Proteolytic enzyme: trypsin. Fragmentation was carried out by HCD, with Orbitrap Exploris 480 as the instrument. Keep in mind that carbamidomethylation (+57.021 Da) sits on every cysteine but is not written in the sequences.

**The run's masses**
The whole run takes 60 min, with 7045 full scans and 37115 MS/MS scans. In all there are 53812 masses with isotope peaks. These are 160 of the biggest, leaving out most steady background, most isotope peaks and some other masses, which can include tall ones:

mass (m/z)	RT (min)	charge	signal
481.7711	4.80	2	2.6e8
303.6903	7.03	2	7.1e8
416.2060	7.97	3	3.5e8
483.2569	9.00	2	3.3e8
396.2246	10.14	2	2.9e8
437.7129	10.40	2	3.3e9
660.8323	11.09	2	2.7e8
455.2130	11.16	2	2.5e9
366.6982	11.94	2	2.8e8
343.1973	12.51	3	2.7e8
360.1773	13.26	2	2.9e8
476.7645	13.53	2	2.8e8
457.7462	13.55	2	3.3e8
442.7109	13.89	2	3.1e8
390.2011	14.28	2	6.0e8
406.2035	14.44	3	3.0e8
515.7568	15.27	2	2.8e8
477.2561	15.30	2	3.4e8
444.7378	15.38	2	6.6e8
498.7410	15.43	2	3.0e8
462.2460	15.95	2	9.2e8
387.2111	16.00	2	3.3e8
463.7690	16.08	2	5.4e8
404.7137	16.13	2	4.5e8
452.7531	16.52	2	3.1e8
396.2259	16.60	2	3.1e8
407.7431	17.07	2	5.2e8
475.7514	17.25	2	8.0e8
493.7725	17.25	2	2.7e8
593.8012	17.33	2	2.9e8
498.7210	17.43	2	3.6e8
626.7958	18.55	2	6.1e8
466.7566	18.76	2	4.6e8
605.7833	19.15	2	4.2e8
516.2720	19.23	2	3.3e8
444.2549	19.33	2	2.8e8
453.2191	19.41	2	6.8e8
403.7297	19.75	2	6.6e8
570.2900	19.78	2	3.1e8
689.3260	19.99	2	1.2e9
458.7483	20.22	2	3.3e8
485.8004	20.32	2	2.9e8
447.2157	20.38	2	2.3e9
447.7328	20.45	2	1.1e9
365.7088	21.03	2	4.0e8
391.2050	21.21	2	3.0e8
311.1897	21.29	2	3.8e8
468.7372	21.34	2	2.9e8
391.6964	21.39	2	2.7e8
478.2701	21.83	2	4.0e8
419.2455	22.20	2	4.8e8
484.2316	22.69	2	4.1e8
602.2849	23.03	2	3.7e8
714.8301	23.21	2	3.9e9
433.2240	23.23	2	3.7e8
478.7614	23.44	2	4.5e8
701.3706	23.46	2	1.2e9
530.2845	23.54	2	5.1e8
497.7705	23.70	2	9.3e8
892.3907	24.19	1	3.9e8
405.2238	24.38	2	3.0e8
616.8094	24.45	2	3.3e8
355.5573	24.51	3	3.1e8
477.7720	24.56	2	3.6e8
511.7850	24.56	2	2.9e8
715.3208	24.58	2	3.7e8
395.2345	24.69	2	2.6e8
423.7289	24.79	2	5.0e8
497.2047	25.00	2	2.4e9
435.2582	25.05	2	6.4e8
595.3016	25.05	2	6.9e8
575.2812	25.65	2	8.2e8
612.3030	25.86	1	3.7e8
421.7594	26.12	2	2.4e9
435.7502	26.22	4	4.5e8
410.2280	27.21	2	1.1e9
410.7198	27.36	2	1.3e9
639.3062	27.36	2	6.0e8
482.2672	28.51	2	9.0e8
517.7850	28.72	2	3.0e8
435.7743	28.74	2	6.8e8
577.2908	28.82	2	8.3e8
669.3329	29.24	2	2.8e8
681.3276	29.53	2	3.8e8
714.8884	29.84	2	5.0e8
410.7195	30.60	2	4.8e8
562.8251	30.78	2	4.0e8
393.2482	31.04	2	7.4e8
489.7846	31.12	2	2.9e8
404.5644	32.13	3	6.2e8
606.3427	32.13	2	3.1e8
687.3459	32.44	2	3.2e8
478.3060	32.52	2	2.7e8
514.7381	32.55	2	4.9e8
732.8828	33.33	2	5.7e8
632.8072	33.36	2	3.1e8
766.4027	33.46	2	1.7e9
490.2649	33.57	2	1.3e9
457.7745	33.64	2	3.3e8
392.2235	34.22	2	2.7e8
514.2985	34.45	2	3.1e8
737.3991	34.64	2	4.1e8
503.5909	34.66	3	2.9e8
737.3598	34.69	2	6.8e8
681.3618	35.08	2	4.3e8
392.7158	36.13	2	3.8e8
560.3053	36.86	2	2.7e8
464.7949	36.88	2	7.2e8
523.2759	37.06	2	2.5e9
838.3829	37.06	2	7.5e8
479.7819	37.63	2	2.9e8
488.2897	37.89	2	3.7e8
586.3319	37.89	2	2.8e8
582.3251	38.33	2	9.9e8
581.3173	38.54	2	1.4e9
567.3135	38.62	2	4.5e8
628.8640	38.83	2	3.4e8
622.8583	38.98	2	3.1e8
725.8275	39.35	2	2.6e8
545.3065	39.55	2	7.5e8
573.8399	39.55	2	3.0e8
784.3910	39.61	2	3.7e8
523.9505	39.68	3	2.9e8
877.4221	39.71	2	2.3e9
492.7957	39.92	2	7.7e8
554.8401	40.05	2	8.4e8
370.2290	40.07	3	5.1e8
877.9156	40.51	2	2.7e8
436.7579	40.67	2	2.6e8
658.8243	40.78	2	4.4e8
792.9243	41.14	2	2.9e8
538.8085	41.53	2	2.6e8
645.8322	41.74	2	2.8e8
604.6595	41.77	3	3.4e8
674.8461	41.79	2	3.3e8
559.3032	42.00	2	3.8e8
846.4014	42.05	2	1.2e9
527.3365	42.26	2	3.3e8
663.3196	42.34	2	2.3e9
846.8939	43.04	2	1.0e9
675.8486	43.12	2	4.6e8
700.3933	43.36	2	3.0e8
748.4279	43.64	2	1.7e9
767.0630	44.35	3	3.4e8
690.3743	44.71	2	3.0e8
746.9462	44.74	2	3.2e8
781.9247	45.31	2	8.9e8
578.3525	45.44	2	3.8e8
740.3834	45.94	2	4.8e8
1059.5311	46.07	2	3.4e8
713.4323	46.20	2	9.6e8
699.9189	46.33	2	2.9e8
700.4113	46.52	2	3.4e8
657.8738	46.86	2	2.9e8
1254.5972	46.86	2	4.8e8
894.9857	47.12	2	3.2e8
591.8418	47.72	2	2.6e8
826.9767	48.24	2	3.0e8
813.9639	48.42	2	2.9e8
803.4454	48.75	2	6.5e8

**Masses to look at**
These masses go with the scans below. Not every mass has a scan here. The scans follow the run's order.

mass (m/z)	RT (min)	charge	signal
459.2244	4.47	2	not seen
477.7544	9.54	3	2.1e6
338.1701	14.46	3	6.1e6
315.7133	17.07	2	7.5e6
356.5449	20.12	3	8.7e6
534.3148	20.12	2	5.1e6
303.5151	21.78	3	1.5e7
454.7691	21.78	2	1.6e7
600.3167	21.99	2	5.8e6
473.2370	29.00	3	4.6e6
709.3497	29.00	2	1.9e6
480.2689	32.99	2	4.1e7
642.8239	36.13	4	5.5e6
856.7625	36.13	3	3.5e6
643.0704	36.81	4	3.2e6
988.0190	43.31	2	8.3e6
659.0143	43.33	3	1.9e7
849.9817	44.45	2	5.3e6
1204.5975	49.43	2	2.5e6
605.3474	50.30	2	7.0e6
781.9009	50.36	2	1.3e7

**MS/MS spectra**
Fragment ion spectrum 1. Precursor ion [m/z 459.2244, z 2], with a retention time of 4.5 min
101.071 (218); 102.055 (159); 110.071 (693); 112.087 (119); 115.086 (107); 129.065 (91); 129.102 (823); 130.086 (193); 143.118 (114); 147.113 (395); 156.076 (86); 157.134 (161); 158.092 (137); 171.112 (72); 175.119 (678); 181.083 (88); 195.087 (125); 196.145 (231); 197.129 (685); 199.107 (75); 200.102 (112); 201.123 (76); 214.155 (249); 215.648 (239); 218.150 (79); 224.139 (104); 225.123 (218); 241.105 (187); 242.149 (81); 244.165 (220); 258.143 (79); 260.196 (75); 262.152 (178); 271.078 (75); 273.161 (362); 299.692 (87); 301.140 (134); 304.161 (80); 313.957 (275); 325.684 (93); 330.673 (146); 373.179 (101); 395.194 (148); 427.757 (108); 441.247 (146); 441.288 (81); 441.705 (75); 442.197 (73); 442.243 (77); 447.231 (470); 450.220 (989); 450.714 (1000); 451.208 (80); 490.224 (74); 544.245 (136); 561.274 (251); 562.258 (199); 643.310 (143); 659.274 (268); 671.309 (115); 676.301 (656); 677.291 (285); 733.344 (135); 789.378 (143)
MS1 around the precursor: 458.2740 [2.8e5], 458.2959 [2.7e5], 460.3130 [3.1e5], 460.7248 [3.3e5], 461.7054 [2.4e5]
Peak annotations:
101.071  a1+
112.087  immonium R-NH3
158.092  y1-NH3+
175.119  y1+
214.155  a2+
224.139  b2-H2O+
225.123  b2-NH3+
242.149  b2+
262.152  y2+
373.179  y3-NH3+
395.194  y7++
447.231  y4+
450.220  p-H2O++
450.714  p-NH3++
544.245  y5-NH3+
561.274  y5+
659.274  y6-NH3+
676.301  y6+
789.378  y7+
Ranked matches:
* QLDNGQSR	firm

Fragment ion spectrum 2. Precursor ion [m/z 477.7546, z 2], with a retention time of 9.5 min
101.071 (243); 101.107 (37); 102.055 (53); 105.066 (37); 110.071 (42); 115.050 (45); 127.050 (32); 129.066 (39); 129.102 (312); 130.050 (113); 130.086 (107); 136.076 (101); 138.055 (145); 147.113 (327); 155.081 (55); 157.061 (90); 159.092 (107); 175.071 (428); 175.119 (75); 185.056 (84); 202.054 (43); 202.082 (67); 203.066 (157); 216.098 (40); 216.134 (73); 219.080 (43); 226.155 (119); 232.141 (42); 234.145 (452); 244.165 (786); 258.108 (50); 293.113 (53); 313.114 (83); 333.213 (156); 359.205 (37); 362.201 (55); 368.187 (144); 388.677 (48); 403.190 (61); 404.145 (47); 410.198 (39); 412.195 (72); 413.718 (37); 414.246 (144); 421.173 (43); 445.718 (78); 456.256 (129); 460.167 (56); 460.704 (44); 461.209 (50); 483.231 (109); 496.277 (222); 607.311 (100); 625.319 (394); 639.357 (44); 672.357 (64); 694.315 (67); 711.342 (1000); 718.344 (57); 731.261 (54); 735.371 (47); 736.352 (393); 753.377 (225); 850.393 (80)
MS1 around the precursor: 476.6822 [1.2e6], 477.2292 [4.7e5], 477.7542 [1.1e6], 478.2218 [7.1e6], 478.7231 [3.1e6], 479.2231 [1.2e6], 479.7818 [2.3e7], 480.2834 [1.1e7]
Peak annotations:
101.107  immonium K
129.102  y1-H2O+
130.086  y1-NH3+
147.113  y1+
226.155  y2-H2O+
244.165  y2+
483.231  b4+
694.315  b6-NH3+
711.342  b6+
Ranked matches:
* RNPDLDPK	tentative
Probably mixed in: DSQEYVSK (2+, m/z 478.22): b2+ 203.066, y2+ 234.145, y3+ 333.213, b4+ 460.167, y4+ 496.277, y5+ 625.319, y6+ 753.377

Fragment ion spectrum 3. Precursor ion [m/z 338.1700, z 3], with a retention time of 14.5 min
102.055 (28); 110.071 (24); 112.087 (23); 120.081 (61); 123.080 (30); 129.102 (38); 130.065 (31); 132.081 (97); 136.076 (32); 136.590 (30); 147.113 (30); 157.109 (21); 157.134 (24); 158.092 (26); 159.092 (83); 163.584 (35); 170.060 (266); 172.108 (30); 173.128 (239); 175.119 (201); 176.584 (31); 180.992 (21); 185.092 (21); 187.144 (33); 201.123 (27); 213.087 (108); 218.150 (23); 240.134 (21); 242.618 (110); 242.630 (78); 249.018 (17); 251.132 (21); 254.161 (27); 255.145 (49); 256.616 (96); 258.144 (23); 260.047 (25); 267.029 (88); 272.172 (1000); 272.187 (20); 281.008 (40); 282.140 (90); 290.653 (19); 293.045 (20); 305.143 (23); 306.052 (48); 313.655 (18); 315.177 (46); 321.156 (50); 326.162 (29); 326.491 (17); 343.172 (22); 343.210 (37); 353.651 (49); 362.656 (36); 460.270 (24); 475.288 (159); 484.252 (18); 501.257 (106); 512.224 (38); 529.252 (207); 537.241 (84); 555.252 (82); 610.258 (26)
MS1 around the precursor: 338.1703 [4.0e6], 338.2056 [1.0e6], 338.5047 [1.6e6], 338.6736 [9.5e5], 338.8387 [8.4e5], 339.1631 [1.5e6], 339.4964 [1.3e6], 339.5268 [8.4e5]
Peak annotations:
102.055  immonium E
112.087  immonium R-NH3
136.590  y2++
157.109  y1-H2O+
158.092  y1-NH3+
159.092  immonium W
163.584  b2-NH3++
175.119  y1+
185.092  int. PD-CO
213.087  int. PD
242.630  y4++
254.161  y2-H2O+
255.145  y2-NH3+
256.616  b4-NH3++
272.172  y2+
305.143  b5-NH3++
313.655  b5++
326.162  b2-NH3+
343.172  int. RGE
362.656  b6-NH3++
484.252  y4+
501.257  a4+
512.224  b4-NH3+
529.252  b4+
Ranked matches:
* WRGEPDPR	firm

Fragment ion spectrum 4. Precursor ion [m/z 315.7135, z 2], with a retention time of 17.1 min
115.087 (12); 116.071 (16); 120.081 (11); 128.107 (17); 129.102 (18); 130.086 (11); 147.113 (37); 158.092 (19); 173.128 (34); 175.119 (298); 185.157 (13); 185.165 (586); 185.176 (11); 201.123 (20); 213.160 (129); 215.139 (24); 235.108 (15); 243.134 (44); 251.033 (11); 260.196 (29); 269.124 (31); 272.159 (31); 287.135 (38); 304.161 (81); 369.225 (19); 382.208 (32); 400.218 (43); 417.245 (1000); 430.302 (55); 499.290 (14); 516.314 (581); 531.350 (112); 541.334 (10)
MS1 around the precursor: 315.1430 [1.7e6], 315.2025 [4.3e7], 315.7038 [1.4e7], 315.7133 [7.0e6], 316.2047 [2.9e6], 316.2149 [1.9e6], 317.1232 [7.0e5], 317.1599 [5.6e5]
Peak annotations: none
Ranked matches: unidentified

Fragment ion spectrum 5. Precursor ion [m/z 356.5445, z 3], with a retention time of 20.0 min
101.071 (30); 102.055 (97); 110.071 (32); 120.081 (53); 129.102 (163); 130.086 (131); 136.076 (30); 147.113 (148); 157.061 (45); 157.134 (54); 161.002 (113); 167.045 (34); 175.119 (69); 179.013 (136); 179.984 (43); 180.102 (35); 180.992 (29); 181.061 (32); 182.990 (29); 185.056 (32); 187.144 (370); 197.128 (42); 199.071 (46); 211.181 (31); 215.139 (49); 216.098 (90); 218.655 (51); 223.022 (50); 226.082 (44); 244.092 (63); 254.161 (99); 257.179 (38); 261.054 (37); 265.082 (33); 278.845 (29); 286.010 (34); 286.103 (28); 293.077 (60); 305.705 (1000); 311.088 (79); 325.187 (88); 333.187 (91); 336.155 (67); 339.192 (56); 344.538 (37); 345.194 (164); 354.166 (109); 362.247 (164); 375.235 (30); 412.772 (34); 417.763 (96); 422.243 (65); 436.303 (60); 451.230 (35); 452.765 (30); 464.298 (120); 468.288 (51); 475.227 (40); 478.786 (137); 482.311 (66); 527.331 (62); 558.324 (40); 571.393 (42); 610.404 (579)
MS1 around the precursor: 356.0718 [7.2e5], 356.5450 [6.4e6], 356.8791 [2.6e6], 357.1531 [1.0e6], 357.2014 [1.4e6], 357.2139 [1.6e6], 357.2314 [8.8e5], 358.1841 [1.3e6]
Peak annotations:
102.055  immonium E
129.102  y1-H2O+
130.086  y1-NH3+
147.113  y1+
216.098  a2+
226.082  b2-H2O+
244.092  b2+
257.179  y4++
305.705  y5++
362.247  y6++
412.772  y7++
464.298  int. IPRP
468.288  y8-H2O++
610.404  y5+
Ranked matches:
* NETIPRPIK	firm

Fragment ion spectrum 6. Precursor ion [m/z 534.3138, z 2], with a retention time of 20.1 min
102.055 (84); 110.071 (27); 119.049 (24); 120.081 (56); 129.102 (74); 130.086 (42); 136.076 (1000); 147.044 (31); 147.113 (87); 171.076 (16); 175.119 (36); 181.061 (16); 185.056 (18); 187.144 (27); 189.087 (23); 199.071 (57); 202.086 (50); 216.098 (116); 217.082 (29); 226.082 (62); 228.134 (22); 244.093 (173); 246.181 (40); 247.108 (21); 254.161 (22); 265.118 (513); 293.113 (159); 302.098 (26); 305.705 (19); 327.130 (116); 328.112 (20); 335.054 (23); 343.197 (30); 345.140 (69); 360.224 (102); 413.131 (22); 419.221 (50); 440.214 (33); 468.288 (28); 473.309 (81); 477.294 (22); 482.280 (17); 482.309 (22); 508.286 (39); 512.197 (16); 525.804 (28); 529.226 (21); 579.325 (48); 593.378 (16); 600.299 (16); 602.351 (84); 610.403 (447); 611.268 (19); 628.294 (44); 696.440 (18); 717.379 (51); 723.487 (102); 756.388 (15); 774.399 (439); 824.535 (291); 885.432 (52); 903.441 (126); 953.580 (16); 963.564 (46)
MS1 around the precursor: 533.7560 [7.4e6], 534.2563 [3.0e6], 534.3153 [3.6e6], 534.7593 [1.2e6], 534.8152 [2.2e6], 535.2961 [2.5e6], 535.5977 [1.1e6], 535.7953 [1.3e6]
Same neutral mass as scan 5, at another charge and at about the same time. Recurring here: that scan's b2+, y1+, y5+ and y5++.
Peak annotations:
102.055  immonium E
129.102  y1-H2O+
130.086  y1-NH3+
147.113  y1+
216.098  a2+
226.082  b2-H2O+
244.093  b2+
305.705  y5++
327.130  b3-H2O+
328.112  b3-NH3+
345.140  b3+
440.214  b4-H2O+
468.288  y8-H2O++
477.294  y8++
525.804  p-NH3++
593.378  y5-NH3+
610.403  y5+
723.487  y6+
824.535  y7+
953.580  y8+
Ranked matches:
* NETIPRPIK	firm

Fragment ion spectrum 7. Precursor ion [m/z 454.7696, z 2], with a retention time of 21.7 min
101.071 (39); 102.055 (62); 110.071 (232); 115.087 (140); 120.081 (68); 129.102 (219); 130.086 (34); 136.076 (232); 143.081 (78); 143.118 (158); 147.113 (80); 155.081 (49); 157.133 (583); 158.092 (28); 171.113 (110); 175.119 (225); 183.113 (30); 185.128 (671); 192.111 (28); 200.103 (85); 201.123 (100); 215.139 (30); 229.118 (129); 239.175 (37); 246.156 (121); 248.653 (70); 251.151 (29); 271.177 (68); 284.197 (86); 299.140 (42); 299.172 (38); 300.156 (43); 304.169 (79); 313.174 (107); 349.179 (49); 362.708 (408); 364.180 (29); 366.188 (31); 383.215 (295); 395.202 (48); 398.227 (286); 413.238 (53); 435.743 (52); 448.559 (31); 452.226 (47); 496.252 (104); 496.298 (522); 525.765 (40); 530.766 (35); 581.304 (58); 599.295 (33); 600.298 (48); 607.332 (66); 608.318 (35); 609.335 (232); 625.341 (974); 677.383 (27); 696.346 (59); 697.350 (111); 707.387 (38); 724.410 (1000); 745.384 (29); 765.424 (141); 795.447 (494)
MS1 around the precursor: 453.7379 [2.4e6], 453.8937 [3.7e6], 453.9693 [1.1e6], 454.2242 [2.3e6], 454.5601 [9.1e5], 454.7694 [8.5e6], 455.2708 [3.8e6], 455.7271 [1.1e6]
Peak annotations:
102.055  immonium E
110.071  immonium H
143.118  int. AV-CO
157.133  a2+
158.092  y1-NH3+
171.113  int. AV
175.119  y1+
185.128  b2+
201.123  int. VE-CO
229.118  int. VE
246.156  y2+
248.653  y4++
251.151  int. LH
284.197  b3+
300.156  int. AVE
304.169  y5-H2O++
313.174  y5++
362.708  y6++
366.188  y3-NH3+
383.215  y3+
398.227  y7++
413.238  b4+
496.298  y4+
607.332  y5-H2O+
608.318  y5-NH3+
625.341  y5+
707.387  y6-NH3+
724.410  y6+
795.447  y7+
Ranked matches:
* LAVELHAR	firm

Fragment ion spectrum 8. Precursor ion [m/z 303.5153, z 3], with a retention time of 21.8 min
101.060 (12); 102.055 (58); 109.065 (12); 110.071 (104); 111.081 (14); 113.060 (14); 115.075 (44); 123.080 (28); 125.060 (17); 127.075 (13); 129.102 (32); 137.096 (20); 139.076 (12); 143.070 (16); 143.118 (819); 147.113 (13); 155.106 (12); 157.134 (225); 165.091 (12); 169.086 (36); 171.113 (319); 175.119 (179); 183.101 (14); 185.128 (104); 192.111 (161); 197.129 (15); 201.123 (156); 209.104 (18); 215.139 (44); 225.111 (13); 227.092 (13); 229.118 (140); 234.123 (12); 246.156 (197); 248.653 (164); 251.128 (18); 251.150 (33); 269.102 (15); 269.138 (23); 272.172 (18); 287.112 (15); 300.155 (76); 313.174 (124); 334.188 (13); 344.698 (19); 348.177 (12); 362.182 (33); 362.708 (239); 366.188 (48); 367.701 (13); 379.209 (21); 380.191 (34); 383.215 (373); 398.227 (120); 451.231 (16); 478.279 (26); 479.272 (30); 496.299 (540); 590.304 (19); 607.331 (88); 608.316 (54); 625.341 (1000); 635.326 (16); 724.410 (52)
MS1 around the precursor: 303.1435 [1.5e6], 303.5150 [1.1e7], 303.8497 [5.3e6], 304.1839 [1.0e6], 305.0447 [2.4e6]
Same neutral mass as scan 7, at another charge and at about the same time. The peaks in common include scan 7's y3+, y4+, y4++, y5+, y5++, y6+, y6++ and y7++.
Peak annotations:
102.055  immonium E
110.071  immonium H
143.118  int. AV-CO
157.134  a2+
171.113  int. AV
175.119  y1+
185.128  b2+
192.111  y3++
201.123  int. VE-CO
209.104  int. HA
229.118  int. VE
246.156  y2+
248.653  y4++
251.150  int. LH
300.155  int. AVE
313.174  y5++
362.182  int. ELH-H2O
362.708  y6++
366.188  y3-NH3+
380.191  int. ELH
383.215  y3+
398.227  y7++
451.231  int. ELHA
479.272  y4-NH3+
496.299  y4+
607.331  y5-H2O+
608.316  y5-NH3+
625.341  y5+
724.410  y6+
Ranked matches:
* LAVELHAR	firm

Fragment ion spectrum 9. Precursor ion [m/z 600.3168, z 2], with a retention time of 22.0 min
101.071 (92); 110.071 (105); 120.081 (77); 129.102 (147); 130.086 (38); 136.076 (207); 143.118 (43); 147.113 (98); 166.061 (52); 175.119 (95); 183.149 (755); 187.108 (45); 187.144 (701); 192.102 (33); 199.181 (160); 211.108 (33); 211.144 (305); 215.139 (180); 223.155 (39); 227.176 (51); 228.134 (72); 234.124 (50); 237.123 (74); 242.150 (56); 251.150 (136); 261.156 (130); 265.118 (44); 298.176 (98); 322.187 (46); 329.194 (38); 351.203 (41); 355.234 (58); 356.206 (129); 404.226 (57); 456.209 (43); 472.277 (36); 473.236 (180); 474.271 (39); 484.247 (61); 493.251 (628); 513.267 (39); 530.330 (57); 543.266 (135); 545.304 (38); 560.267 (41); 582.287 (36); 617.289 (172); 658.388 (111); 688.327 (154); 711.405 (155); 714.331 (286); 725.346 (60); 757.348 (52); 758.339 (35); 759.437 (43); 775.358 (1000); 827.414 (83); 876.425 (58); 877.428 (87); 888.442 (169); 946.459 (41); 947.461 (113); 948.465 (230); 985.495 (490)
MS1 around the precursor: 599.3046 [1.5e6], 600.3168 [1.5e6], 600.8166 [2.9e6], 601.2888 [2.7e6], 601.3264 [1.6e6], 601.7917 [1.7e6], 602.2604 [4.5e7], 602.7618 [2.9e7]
Peak annotations:
129.102  y1-H2O+
130.086  y1-NH3+
147.113  y1+
183.149  int. IP-CO
187.144  a2+
211.144  int. IP
215.139  b2+
261.156  y2+
298.176  int. PIS
456.209  y4-NH3+
473.236  y4+
484.247  y10-H2O++
493.251  y10++
513.267  int. PISAGS
560.267  y5+
617.289  y6+
688.327  y7+
757.348  y8-H2O+
758.339  y8-NH3+
775.358  y8+
888.442  y9+
985.495  y10+
Ranked matches:
* TIPISAGSPDNK	firm

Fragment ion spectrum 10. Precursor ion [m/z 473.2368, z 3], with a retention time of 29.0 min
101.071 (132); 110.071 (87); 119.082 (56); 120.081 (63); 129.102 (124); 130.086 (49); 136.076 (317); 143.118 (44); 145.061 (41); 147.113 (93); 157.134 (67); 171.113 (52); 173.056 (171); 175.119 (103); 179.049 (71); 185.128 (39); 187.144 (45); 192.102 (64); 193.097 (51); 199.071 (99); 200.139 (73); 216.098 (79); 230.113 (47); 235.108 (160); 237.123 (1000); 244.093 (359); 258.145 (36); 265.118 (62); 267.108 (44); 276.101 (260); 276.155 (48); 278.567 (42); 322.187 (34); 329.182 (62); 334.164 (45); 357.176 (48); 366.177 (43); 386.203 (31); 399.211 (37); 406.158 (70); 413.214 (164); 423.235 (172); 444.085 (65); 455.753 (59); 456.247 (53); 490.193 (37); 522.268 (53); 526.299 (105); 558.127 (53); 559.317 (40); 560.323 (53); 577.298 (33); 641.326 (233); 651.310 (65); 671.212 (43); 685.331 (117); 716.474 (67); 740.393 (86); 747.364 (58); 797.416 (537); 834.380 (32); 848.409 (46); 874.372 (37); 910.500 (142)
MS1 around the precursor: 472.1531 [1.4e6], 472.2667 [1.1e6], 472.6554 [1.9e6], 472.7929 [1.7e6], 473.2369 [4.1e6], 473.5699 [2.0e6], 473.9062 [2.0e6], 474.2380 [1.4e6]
Peak annotations:
110.071  immonium H
129.102  y1-H2O+
130.086  y1-NH3+
136.076  immonium Y
143.118  int. LG-CO
145.061  int. N(deam)G-CO
147.113  y1+
157.134  int. AL-CO
171.113  int. LG
173.056  int. N(deam)G
185.128  int. AL
237.123  a2+
244.093  int. N(deam)GA
258.145  y2-H2O+
265.118  b2+
267.108  int. HE
276.155  y2+
357.176  int. N(deam)GAL
366.177  int. DIH
399.211  y7++
413.214  y3+
455.753  y8++
490.193  b5-H2O+
526.299  y4+
577.298  y11++
641.326  y5+
740.393  y6+
797.416  y7+
910.500  y8+
Ranked matches:
* TYN(deam)GALGVDIHEK	good

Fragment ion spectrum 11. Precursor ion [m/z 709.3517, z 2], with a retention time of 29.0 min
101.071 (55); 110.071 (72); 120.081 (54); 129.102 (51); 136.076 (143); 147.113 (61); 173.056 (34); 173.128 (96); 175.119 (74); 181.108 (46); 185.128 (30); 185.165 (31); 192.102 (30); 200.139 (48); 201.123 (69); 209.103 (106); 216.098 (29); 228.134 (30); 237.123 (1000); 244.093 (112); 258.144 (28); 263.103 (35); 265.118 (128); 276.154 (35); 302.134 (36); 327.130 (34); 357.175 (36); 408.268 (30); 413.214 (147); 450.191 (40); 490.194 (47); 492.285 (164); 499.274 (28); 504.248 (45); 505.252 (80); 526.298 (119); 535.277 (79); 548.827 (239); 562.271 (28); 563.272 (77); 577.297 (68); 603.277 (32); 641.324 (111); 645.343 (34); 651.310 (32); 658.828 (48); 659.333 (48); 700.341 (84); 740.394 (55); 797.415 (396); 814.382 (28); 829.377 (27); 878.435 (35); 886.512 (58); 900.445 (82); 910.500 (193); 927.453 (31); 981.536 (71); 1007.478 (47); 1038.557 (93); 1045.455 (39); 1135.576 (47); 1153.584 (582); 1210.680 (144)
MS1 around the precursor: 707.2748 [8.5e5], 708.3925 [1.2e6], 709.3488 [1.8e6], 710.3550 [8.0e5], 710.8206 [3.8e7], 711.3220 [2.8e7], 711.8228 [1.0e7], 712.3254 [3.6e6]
Same neutral mass as scan 10, in a different charge state and at about the same time. Shared peaks include scan 10's y2+, y3+, y4+, y5+, y6+, y7+, y8+ and y11++.
Peak annotations:
110.071  immonium H
129.102  y1-H2O+
136.076  immonium Y
147.113  y1+
173.056  int. N(deam)G
185.128  int. AL
237.123  a2+
244.093  int. N(deam)GA
258.144  y2-H2O+
265.118  b2+
276.154  y2+
357.175  int. N(deam)GAL
413.214  y3+
490.194  b5-H2O+
526.298  y4+
577.297  y11++
603.277  b6-H2O+
641.324  y5+
658.828  y12++
659.333  y12++ M+1
700.341  p-H2O++
740.394  y6+
797.415  y7+
910.500  y8+
981.536  y9+
1038.557  y10+
1135.576  y11-H2O+
1153.584  y11+
Ranked matches:
* TYN(deam)GALGVDIHEK	firm

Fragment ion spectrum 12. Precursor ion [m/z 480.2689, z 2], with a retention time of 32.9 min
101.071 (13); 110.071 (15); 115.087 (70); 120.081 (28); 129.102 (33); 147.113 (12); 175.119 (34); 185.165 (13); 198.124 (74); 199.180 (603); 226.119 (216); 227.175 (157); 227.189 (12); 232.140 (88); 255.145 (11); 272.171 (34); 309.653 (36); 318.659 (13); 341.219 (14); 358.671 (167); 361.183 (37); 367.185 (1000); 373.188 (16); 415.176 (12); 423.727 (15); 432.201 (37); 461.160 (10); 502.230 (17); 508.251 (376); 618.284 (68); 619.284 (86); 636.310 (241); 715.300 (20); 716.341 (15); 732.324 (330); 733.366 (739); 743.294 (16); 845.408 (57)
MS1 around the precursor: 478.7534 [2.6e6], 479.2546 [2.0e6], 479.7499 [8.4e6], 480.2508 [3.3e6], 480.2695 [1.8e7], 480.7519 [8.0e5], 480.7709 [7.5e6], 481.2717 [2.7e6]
Peak annotations:
101.071  immonium Q
120.081  immonium F
175.119  y1+
198.124  int. PQ-CO
199.180  a2+
226.119  int. PQ
227.175  b2+
232.140  y2+
309.653  y5-H2O++
318.659  y5++
358.671  y6-NH3++
361.183  y3+
367.185  y6++
373.188  int. PQF
423.727  y7++
502.230  int. PQFE
508.251  y4+
619.284  y5-NH3+
636.310  y5+
716.341  y6-NH3+
733.366  y6+
Ranked matches:
* LLPQFEGR	firm
Probably mixed in: IINWCPR (2+, m/z 479.75): y2+ 272.171, b3+ 341.219, y3+ 432.201, y4+ 618.284, y5+ 732.324, y6+ 845.408

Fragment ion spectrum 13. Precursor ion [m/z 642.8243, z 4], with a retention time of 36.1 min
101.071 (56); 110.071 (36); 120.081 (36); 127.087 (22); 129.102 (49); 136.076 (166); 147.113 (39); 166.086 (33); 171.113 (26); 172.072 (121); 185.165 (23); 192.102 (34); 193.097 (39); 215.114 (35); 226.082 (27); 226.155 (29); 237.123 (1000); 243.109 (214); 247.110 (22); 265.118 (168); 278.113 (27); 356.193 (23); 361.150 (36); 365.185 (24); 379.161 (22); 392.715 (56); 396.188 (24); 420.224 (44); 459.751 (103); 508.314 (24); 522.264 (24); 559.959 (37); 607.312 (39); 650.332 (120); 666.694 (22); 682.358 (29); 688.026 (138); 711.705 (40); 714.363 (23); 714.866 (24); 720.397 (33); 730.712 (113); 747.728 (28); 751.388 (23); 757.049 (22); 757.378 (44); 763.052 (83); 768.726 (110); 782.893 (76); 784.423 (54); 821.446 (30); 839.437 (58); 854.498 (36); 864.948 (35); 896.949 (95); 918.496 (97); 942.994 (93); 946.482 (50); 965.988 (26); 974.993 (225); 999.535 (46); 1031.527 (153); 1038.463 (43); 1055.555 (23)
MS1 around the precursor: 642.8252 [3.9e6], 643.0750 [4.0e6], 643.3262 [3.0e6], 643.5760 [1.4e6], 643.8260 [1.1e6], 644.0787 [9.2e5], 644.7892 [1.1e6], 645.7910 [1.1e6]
Peak annotations:
110.071  immonium H
129.102  y1-H2O+
136.076  immonium Y
147.113  y1+
171.113  int. LG
172.072  int. NG
237.123  a2+
243.109  int. NGA
247.110  b2-H2O+
265.118  b2+
278.113  int. YN
356.193  int. NGAL
361.150  b3-H2O+
365.185  y3+
379.161  b3+
459.751  y8++
522.264  y13+++
559.959  y14+++
607.312  y5+
650.332  y17+++
688.026  y18+++
711.705  y19+++
714.363  y12++
714.866  y12++ M+1
720.397  y6+
730.712  y20+++
768.726  y21+++
782.893  y13++
821.446  y7+
839.437  y14++
854.498  y8-CH4SO+
864.948  y15-CH4SO++
896.949  y15++
918.496  y8+
942.994  y17-CH4SO++
946.482  y16++
965.988  y17-H2O++
974.993  y17++
999.535  y18-CH4SO++
1031.527  y18++
1055.555  y9+
Ranked matches:
* TYNGALGVDIHEKDHPTILEM(ox)AK	firm

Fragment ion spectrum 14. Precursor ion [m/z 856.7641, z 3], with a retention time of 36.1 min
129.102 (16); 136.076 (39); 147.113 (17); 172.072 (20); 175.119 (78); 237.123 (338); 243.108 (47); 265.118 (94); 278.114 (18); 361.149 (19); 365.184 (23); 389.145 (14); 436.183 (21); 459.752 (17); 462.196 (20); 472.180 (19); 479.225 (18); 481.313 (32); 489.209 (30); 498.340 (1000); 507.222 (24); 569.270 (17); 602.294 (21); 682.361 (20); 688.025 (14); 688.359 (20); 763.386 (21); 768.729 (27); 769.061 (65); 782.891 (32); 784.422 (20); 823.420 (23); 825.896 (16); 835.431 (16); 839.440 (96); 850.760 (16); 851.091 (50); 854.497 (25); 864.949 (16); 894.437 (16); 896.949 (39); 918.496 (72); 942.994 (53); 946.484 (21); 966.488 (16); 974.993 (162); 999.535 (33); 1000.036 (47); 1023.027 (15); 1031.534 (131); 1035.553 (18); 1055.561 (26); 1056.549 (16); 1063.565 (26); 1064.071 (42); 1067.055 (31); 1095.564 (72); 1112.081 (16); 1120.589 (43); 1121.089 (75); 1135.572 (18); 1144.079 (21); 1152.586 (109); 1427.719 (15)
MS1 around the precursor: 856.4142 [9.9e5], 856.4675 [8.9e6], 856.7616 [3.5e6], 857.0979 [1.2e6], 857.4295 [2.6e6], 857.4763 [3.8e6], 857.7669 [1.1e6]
The same neutral mass as scan 13, in a different charge state and at about the same time. Recurring here: scan 13's y9+, y13++, y14++, y15++, y16++, y17++, y18++ and y21+++.
Peak annotations:
129.102  y1-H2O+
136.076  immonium Y
147.113  y1+
172.072  int. NG
237.123  a2+
243.108  int. NGA
265.118  b2+
278.114  int. YN
361.149  b3-H2O+
365.184  y3+
436.183  b4+
459.752  y8++
479.225  a5+
489.209  b5-H2O+
507.222  b5+
602.294  b6-H2O+
768.729  y21+++
769.061  y21+++ M+1
782.891  y13++
825.896  b15++
835.431  p-CH4SO+++
839.440  y14++
850.760  p-H2O+++
851.091  p-NH3+++
854.497  y8-CH4SO+
864.949  y15-CH4SO++
896.949  y15++
918.496  y8+
942.994  y17-CH4SO++
946.484  y16++
966.488  y17-NH3++
974.993  y17++
999.535  y18-CH4SO++
1000.036  y18-CH4SO++ M+1
1023.027  y18-NH3++
1031.534  y18++
1055.561  y9+
1063.565  y20-CH4SO++
1064.071  y20-CH4SO++ M+1
1067.055  y19++
1095.564  y20++
1120.589  y21-CH4SO++
1121.089  y21-CH4SO++ M+1
1144.079  y21-NH3++
1152.586  y21++
1427.719  y12+
Ranked matches:
* TYNGALGVDIHEKDHPTILEM(ox)AK	firm

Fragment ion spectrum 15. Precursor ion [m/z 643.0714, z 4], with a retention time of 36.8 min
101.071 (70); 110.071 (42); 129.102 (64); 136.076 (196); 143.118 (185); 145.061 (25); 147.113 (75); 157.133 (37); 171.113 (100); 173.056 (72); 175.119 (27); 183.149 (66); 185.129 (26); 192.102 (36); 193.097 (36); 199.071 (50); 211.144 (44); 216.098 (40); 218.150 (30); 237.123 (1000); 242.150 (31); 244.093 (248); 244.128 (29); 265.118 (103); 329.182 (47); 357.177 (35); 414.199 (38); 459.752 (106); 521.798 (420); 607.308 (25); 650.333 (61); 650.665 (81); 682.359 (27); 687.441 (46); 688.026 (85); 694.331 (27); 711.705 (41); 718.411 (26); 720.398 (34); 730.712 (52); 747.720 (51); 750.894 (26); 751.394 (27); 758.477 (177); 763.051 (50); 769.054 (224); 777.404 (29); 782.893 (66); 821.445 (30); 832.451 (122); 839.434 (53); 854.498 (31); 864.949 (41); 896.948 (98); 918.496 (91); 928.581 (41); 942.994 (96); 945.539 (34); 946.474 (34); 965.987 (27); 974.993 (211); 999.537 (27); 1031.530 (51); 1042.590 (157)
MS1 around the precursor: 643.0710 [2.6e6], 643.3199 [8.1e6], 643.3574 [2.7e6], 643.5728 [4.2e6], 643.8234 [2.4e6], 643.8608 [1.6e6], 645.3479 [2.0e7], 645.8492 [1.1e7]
Against scan 14, the neutral mass is about 0.99 Da heavier. Shared peaks include scan 14's y8+, y8++, y13++, y14++, y15++, y16++, y17++ and y18++. Moved by the same mass, divided by the ion's charge: that scan's y21+++ to 769.054.
Peak annotations:
110.071  immonium H
129.102  y1-H2O+
136.076  immonium Y
143.118  int. LG-CO
145.061  int. N(deam)G-CO
147.113  y1+
157.133  int. AL-CO
171.113  int. LG
173.056  int. N(deam)G
185.129  int. AL
218.150  y2+
237.123  a2+
242.150  int. GAL
244.093  int. N(deam)GA
244.128  int. KD
265.118  b2+
357.177  int. N(deam)GAL
459.752  y8++
607.308  y5+
650.333  y17+++
650.665  y17+++ M+1
688.026  y18+++
711.705  y19+++
720.398  y6+
730.712  y20+++
750.894  y13-CH4SO++
751.394  y13-CH4SO++ M+1
769.054  y21+++
782.893  y13++
821.445  y7+
839.434  y14++
854.498  y8-CH4SO+
864.949  y15-CH4SO++
896.948  y15++
918.496  y8+
942.994  y17-CH4SO++
946.474  y16++
965.987  y17-H2O++
974.993  y17++
999.537  y18-CH4SO++
1031.530  y18++
Ranked matches:
* TYN(deam)GALGVDIHEKDHPTILEM(ox)AK	good

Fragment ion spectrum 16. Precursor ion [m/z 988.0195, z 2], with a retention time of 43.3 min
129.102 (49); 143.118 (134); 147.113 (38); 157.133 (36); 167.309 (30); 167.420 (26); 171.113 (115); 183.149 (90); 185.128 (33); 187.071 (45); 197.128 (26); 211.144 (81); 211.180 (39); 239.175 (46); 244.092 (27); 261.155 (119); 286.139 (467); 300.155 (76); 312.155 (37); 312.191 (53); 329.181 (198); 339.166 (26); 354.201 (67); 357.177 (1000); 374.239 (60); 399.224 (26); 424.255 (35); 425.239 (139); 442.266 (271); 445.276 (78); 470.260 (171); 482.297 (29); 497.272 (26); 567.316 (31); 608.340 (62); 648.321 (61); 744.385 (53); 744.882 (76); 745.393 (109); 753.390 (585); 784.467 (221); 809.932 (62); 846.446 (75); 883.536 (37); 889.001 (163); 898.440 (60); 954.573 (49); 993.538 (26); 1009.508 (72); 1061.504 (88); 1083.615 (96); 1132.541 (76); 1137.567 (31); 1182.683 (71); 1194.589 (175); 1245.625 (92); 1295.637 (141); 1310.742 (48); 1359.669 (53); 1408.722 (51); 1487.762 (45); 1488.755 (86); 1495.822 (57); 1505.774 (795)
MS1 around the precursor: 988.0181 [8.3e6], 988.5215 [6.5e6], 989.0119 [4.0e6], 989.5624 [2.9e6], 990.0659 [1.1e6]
Peak annotations:
129.102  y1-H2O+
143.118  a2+
147.113  y1+
157.133  int. AL-CO
171.113  b2+
183.149  int. LP-CO
185.128  int. AL
187.071  int. DA
211.144  int. LP
261.155  y2+
286.139  b3+
300.155  int. IDA
312.191  int. PLT
329.181  a4+
339.166  b4-H2O+
357.177  b4+
374.239  y3+
442.266  a5+
445.276  y4+
470.260  b5+
497.272  int. PLTGQ
567.316  b6+
608.340  y5+
648.321  y11++
744.385  y13-H2O++
744.882  y13-NH3++
745.393  y6+
753.390  y13++
809.932  y14++
846.446  y7+
1009.508  y8+
1137.567  y9+
1194.589  y10+
1295.637  y11+
1408.722  y12+
1487.762  y13-H2O+
1488.755  y13-NH3+
1505.774  y13+
Ranked matches:
* GIDALPLTGQYTHYALNK	firm

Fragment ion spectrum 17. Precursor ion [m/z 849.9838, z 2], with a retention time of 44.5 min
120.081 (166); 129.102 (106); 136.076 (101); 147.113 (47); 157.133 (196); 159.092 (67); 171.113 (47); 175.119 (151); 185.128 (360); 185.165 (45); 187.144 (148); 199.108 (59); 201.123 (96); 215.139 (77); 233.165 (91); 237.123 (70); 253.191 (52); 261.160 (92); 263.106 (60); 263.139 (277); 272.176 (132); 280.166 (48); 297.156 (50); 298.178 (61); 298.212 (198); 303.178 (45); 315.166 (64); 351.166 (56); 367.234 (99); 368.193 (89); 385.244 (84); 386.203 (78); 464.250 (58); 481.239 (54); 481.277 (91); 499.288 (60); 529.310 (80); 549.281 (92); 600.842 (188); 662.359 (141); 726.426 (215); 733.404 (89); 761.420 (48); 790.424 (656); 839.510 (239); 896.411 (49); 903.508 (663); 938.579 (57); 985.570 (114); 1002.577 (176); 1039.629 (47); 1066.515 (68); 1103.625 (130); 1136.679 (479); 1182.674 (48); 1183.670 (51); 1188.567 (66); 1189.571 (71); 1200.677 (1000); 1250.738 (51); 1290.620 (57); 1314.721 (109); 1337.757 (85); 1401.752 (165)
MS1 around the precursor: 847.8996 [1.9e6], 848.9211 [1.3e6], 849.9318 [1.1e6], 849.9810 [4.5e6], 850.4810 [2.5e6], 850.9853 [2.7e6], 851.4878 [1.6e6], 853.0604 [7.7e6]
Peak annotations:
157.133  a2+
171.113  int. IG
175.119  y1+
185.128  b2+
199.108  int. PT
201.123  int. IS
280.166  int. PTV-H2O
297.156  int. ISN-H2O
298.178  int. PTV
298.212  b3+
303.178  y2+
315.166  int. ISN
367.234  b4-H2O+
385.244  b4+
481.277  b5-H2O+
499.288  b5+
549.281  y4+
600.842  y11++
662.359  y5+
726.426  y7-CH4SO+
733.404  y6+
790.424  y7+
839.510  y8-CH4SO+
903.508  y8+
938.579  y9-CH4SO+
1002.577  y9+
1039.629  y10-CH4SO+
1103.625  y10+
1136.679  y11-CH4SO+
1182.674  y11-H2O+
1183.670  y11-H2O+ M+1
1200.677  y11+
1314.721  y12+
1337.757  y13-CH4SO+
1401.752  y13+
Ranked matches:
* ALISNPTVIGAIM(ox)VQR	firm

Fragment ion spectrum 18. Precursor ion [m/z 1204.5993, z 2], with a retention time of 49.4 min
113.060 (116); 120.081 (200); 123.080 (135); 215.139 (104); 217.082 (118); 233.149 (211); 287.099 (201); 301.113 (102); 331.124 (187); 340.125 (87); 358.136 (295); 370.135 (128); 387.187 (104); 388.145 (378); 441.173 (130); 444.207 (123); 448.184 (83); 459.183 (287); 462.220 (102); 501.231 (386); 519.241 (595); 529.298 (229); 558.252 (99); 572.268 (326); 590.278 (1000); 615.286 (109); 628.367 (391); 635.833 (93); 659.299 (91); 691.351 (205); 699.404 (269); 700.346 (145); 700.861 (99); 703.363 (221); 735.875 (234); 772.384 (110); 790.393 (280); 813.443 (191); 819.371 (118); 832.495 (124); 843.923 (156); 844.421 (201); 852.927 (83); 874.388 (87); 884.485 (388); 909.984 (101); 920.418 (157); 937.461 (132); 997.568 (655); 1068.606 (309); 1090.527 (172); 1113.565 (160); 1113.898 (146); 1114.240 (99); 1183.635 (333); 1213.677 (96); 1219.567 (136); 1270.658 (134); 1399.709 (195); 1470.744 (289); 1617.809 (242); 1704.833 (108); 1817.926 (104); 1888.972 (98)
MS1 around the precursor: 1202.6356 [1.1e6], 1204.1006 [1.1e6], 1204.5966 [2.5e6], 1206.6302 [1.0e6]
Peak annotations: none
Ranked matches: no peptide assigned

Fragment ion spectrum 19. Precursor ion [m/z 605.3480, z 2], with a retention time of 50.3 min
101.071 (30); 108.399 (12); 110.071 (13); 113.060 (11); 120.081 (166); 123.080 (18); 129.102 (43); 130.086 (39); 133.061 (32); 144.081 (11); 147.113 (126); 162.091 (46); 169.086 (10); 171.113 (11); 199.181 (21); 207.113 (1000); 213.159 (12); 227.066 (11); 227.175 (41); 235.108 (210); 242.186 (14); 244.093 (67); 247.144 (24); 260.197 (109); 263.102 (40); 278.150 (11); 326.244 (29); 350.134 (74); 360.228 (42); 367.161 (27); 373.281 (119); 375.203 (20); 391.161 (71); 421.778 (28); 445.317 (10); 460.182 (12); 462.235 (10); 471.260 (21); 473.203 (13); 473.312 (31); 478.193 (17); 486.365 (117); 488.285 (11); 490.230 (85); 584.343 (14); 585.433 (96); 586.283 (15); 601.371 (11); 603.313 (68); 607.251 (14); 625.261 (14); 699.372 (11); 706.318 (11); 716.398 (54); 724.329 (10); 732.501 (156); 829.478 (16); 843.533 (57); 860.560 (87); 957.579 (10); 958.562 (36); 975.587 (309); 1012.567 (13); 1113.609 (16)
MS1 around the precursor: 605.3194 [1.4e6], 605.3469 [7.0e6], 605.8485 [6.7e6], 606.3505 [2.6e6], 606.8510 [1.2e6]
Peak annotations:
101.071  immonium Q
120.081  immonium F
129.102  y1-H2O+
130.086  y1-NH3+
147.113  y1+
199.181  int. IL-CO
207.113  a2+
213.159  int. VI
227.175  int. IL
235.108  b2+
242.186  y2-H2O+
244.093  int. DQ
247.144  int. FV
260.197  y2+
263.102  int. FD
326.244  int. VIL
350.134  b3+
360.228  int. FVI
373.281  y3+
375.203  int. QFV
391.161  int. FDQ
460.182  b4-H2O+
473.312  int. FVIL
478.193  b4+
486.365  y4+
488.285  int. QFVI
490.230  int. DQFV
585.433  y5+
607.251  b5-H2O+
625.261  b5+
706.318  b6-H2O+
724.329  b6+
732.501  y6+
843.533  y7-NH3+
860.560  y7+
957.579  y8-H2O+
958.562  y8-NH3+
975.587  y8+
Ranked matches:
* SFDQFVILLK	firm

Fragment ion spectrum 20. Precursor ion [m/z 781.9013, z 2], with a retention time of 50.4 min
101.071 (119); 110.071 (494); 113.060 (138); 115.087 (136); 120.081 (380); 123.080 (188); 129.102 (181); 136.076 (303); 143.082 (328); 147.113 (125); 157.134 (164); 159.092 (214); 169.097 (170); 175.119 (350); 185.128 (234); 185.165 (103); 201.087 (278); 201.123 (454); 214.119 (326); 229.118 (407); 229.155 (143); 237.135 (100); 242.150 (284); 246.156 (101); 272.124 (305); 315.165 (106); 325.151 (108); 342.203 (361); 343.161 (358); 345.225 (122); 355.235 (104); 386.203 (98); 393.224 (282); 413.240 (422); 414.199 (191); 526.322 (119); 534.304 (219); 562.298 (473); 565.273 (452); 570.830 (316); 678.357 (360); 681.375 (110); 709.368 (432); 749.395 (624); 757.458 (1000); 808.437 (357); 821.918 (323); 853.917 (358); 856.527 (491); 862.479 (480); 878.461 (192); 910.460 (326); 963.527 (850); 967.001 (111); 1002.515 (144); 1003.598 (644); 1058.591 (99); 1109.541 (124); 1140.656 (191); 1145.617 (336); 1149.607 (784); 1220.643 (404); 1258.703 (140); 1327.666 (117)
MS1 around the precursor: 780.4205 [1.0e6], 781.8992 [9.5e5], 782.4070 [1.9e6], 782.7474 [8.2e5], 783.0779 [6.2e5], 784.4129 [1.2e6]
Peak annotations:
115.087  a2+
120.081  immonium F
143.082  b2+
159.092  immonium W
175.119  y1+
214.119  b3+
242.150  int. ALG
272.124  int. AAE
315.165  a4+
325.151  b4-H2O+
343.161  b4+
355.235  int. LALG
386.203  a5+
393.224  y3+
414.199  b5+
565.273  y5+
678.357  y6+
749.395  y7+
862.479  y8+
963.527  y9+
1149.607  y10+
1220.643  y11+
Ranked matches:
* AAAEAWTLALGDAFR	firm
Probably mixed in: DIIAILGM(ox)DELSEEDKLVVAR (3+, m/z 782.41): b2+ 229.118, y2+ 246.156, b3+ 342.203, y3+ 345.225, b4+ 413.240, b5+ 526.322, y9+ 1058.591, y10+ 1145.617, y11+ 1258.703

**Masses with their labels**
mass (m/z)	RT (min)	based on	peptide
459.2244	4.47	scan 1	QLDNGQSR
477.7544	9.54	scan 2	RNPDLDPK (uncertain)
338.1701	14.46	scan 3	WRGEPDPR
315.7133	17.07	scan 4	unknown
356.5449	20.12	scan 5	NETIPRPIK
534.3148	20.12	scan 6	NETIPRPIK
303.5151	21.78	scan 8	LAVELHAR
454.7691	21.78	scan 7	LAVELHAR
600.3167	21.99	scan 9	TIPISAGSPDNK
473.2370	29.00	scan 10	TYN(deam)GALGVDIHEK
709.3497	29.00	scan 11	TYN(deam)GALGVDIHEK
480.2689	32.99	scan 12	LLPQFEGR
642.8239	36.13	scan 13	TYNGALGVDIHEKDHPTILEM(ox)AK
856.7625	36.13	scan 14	TYNGALGVDIHEKDHPTILEM(ox)AK
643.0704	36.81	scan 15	TYN(deam)GALGVDIHEKDHPTILEM(ox)AK
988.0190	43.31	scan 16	GIDALPLTGQYTHYALNK
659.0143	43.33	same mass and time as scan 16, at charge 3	GIDALPLTGQYTHYALNK
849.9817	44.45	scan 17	ALISNPTVIGAIM(ox)VQR
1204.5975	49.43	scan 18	unknown
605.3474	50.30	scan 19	SFDQFVILLK
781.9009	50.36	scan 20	AAAEAWTLALGDAFR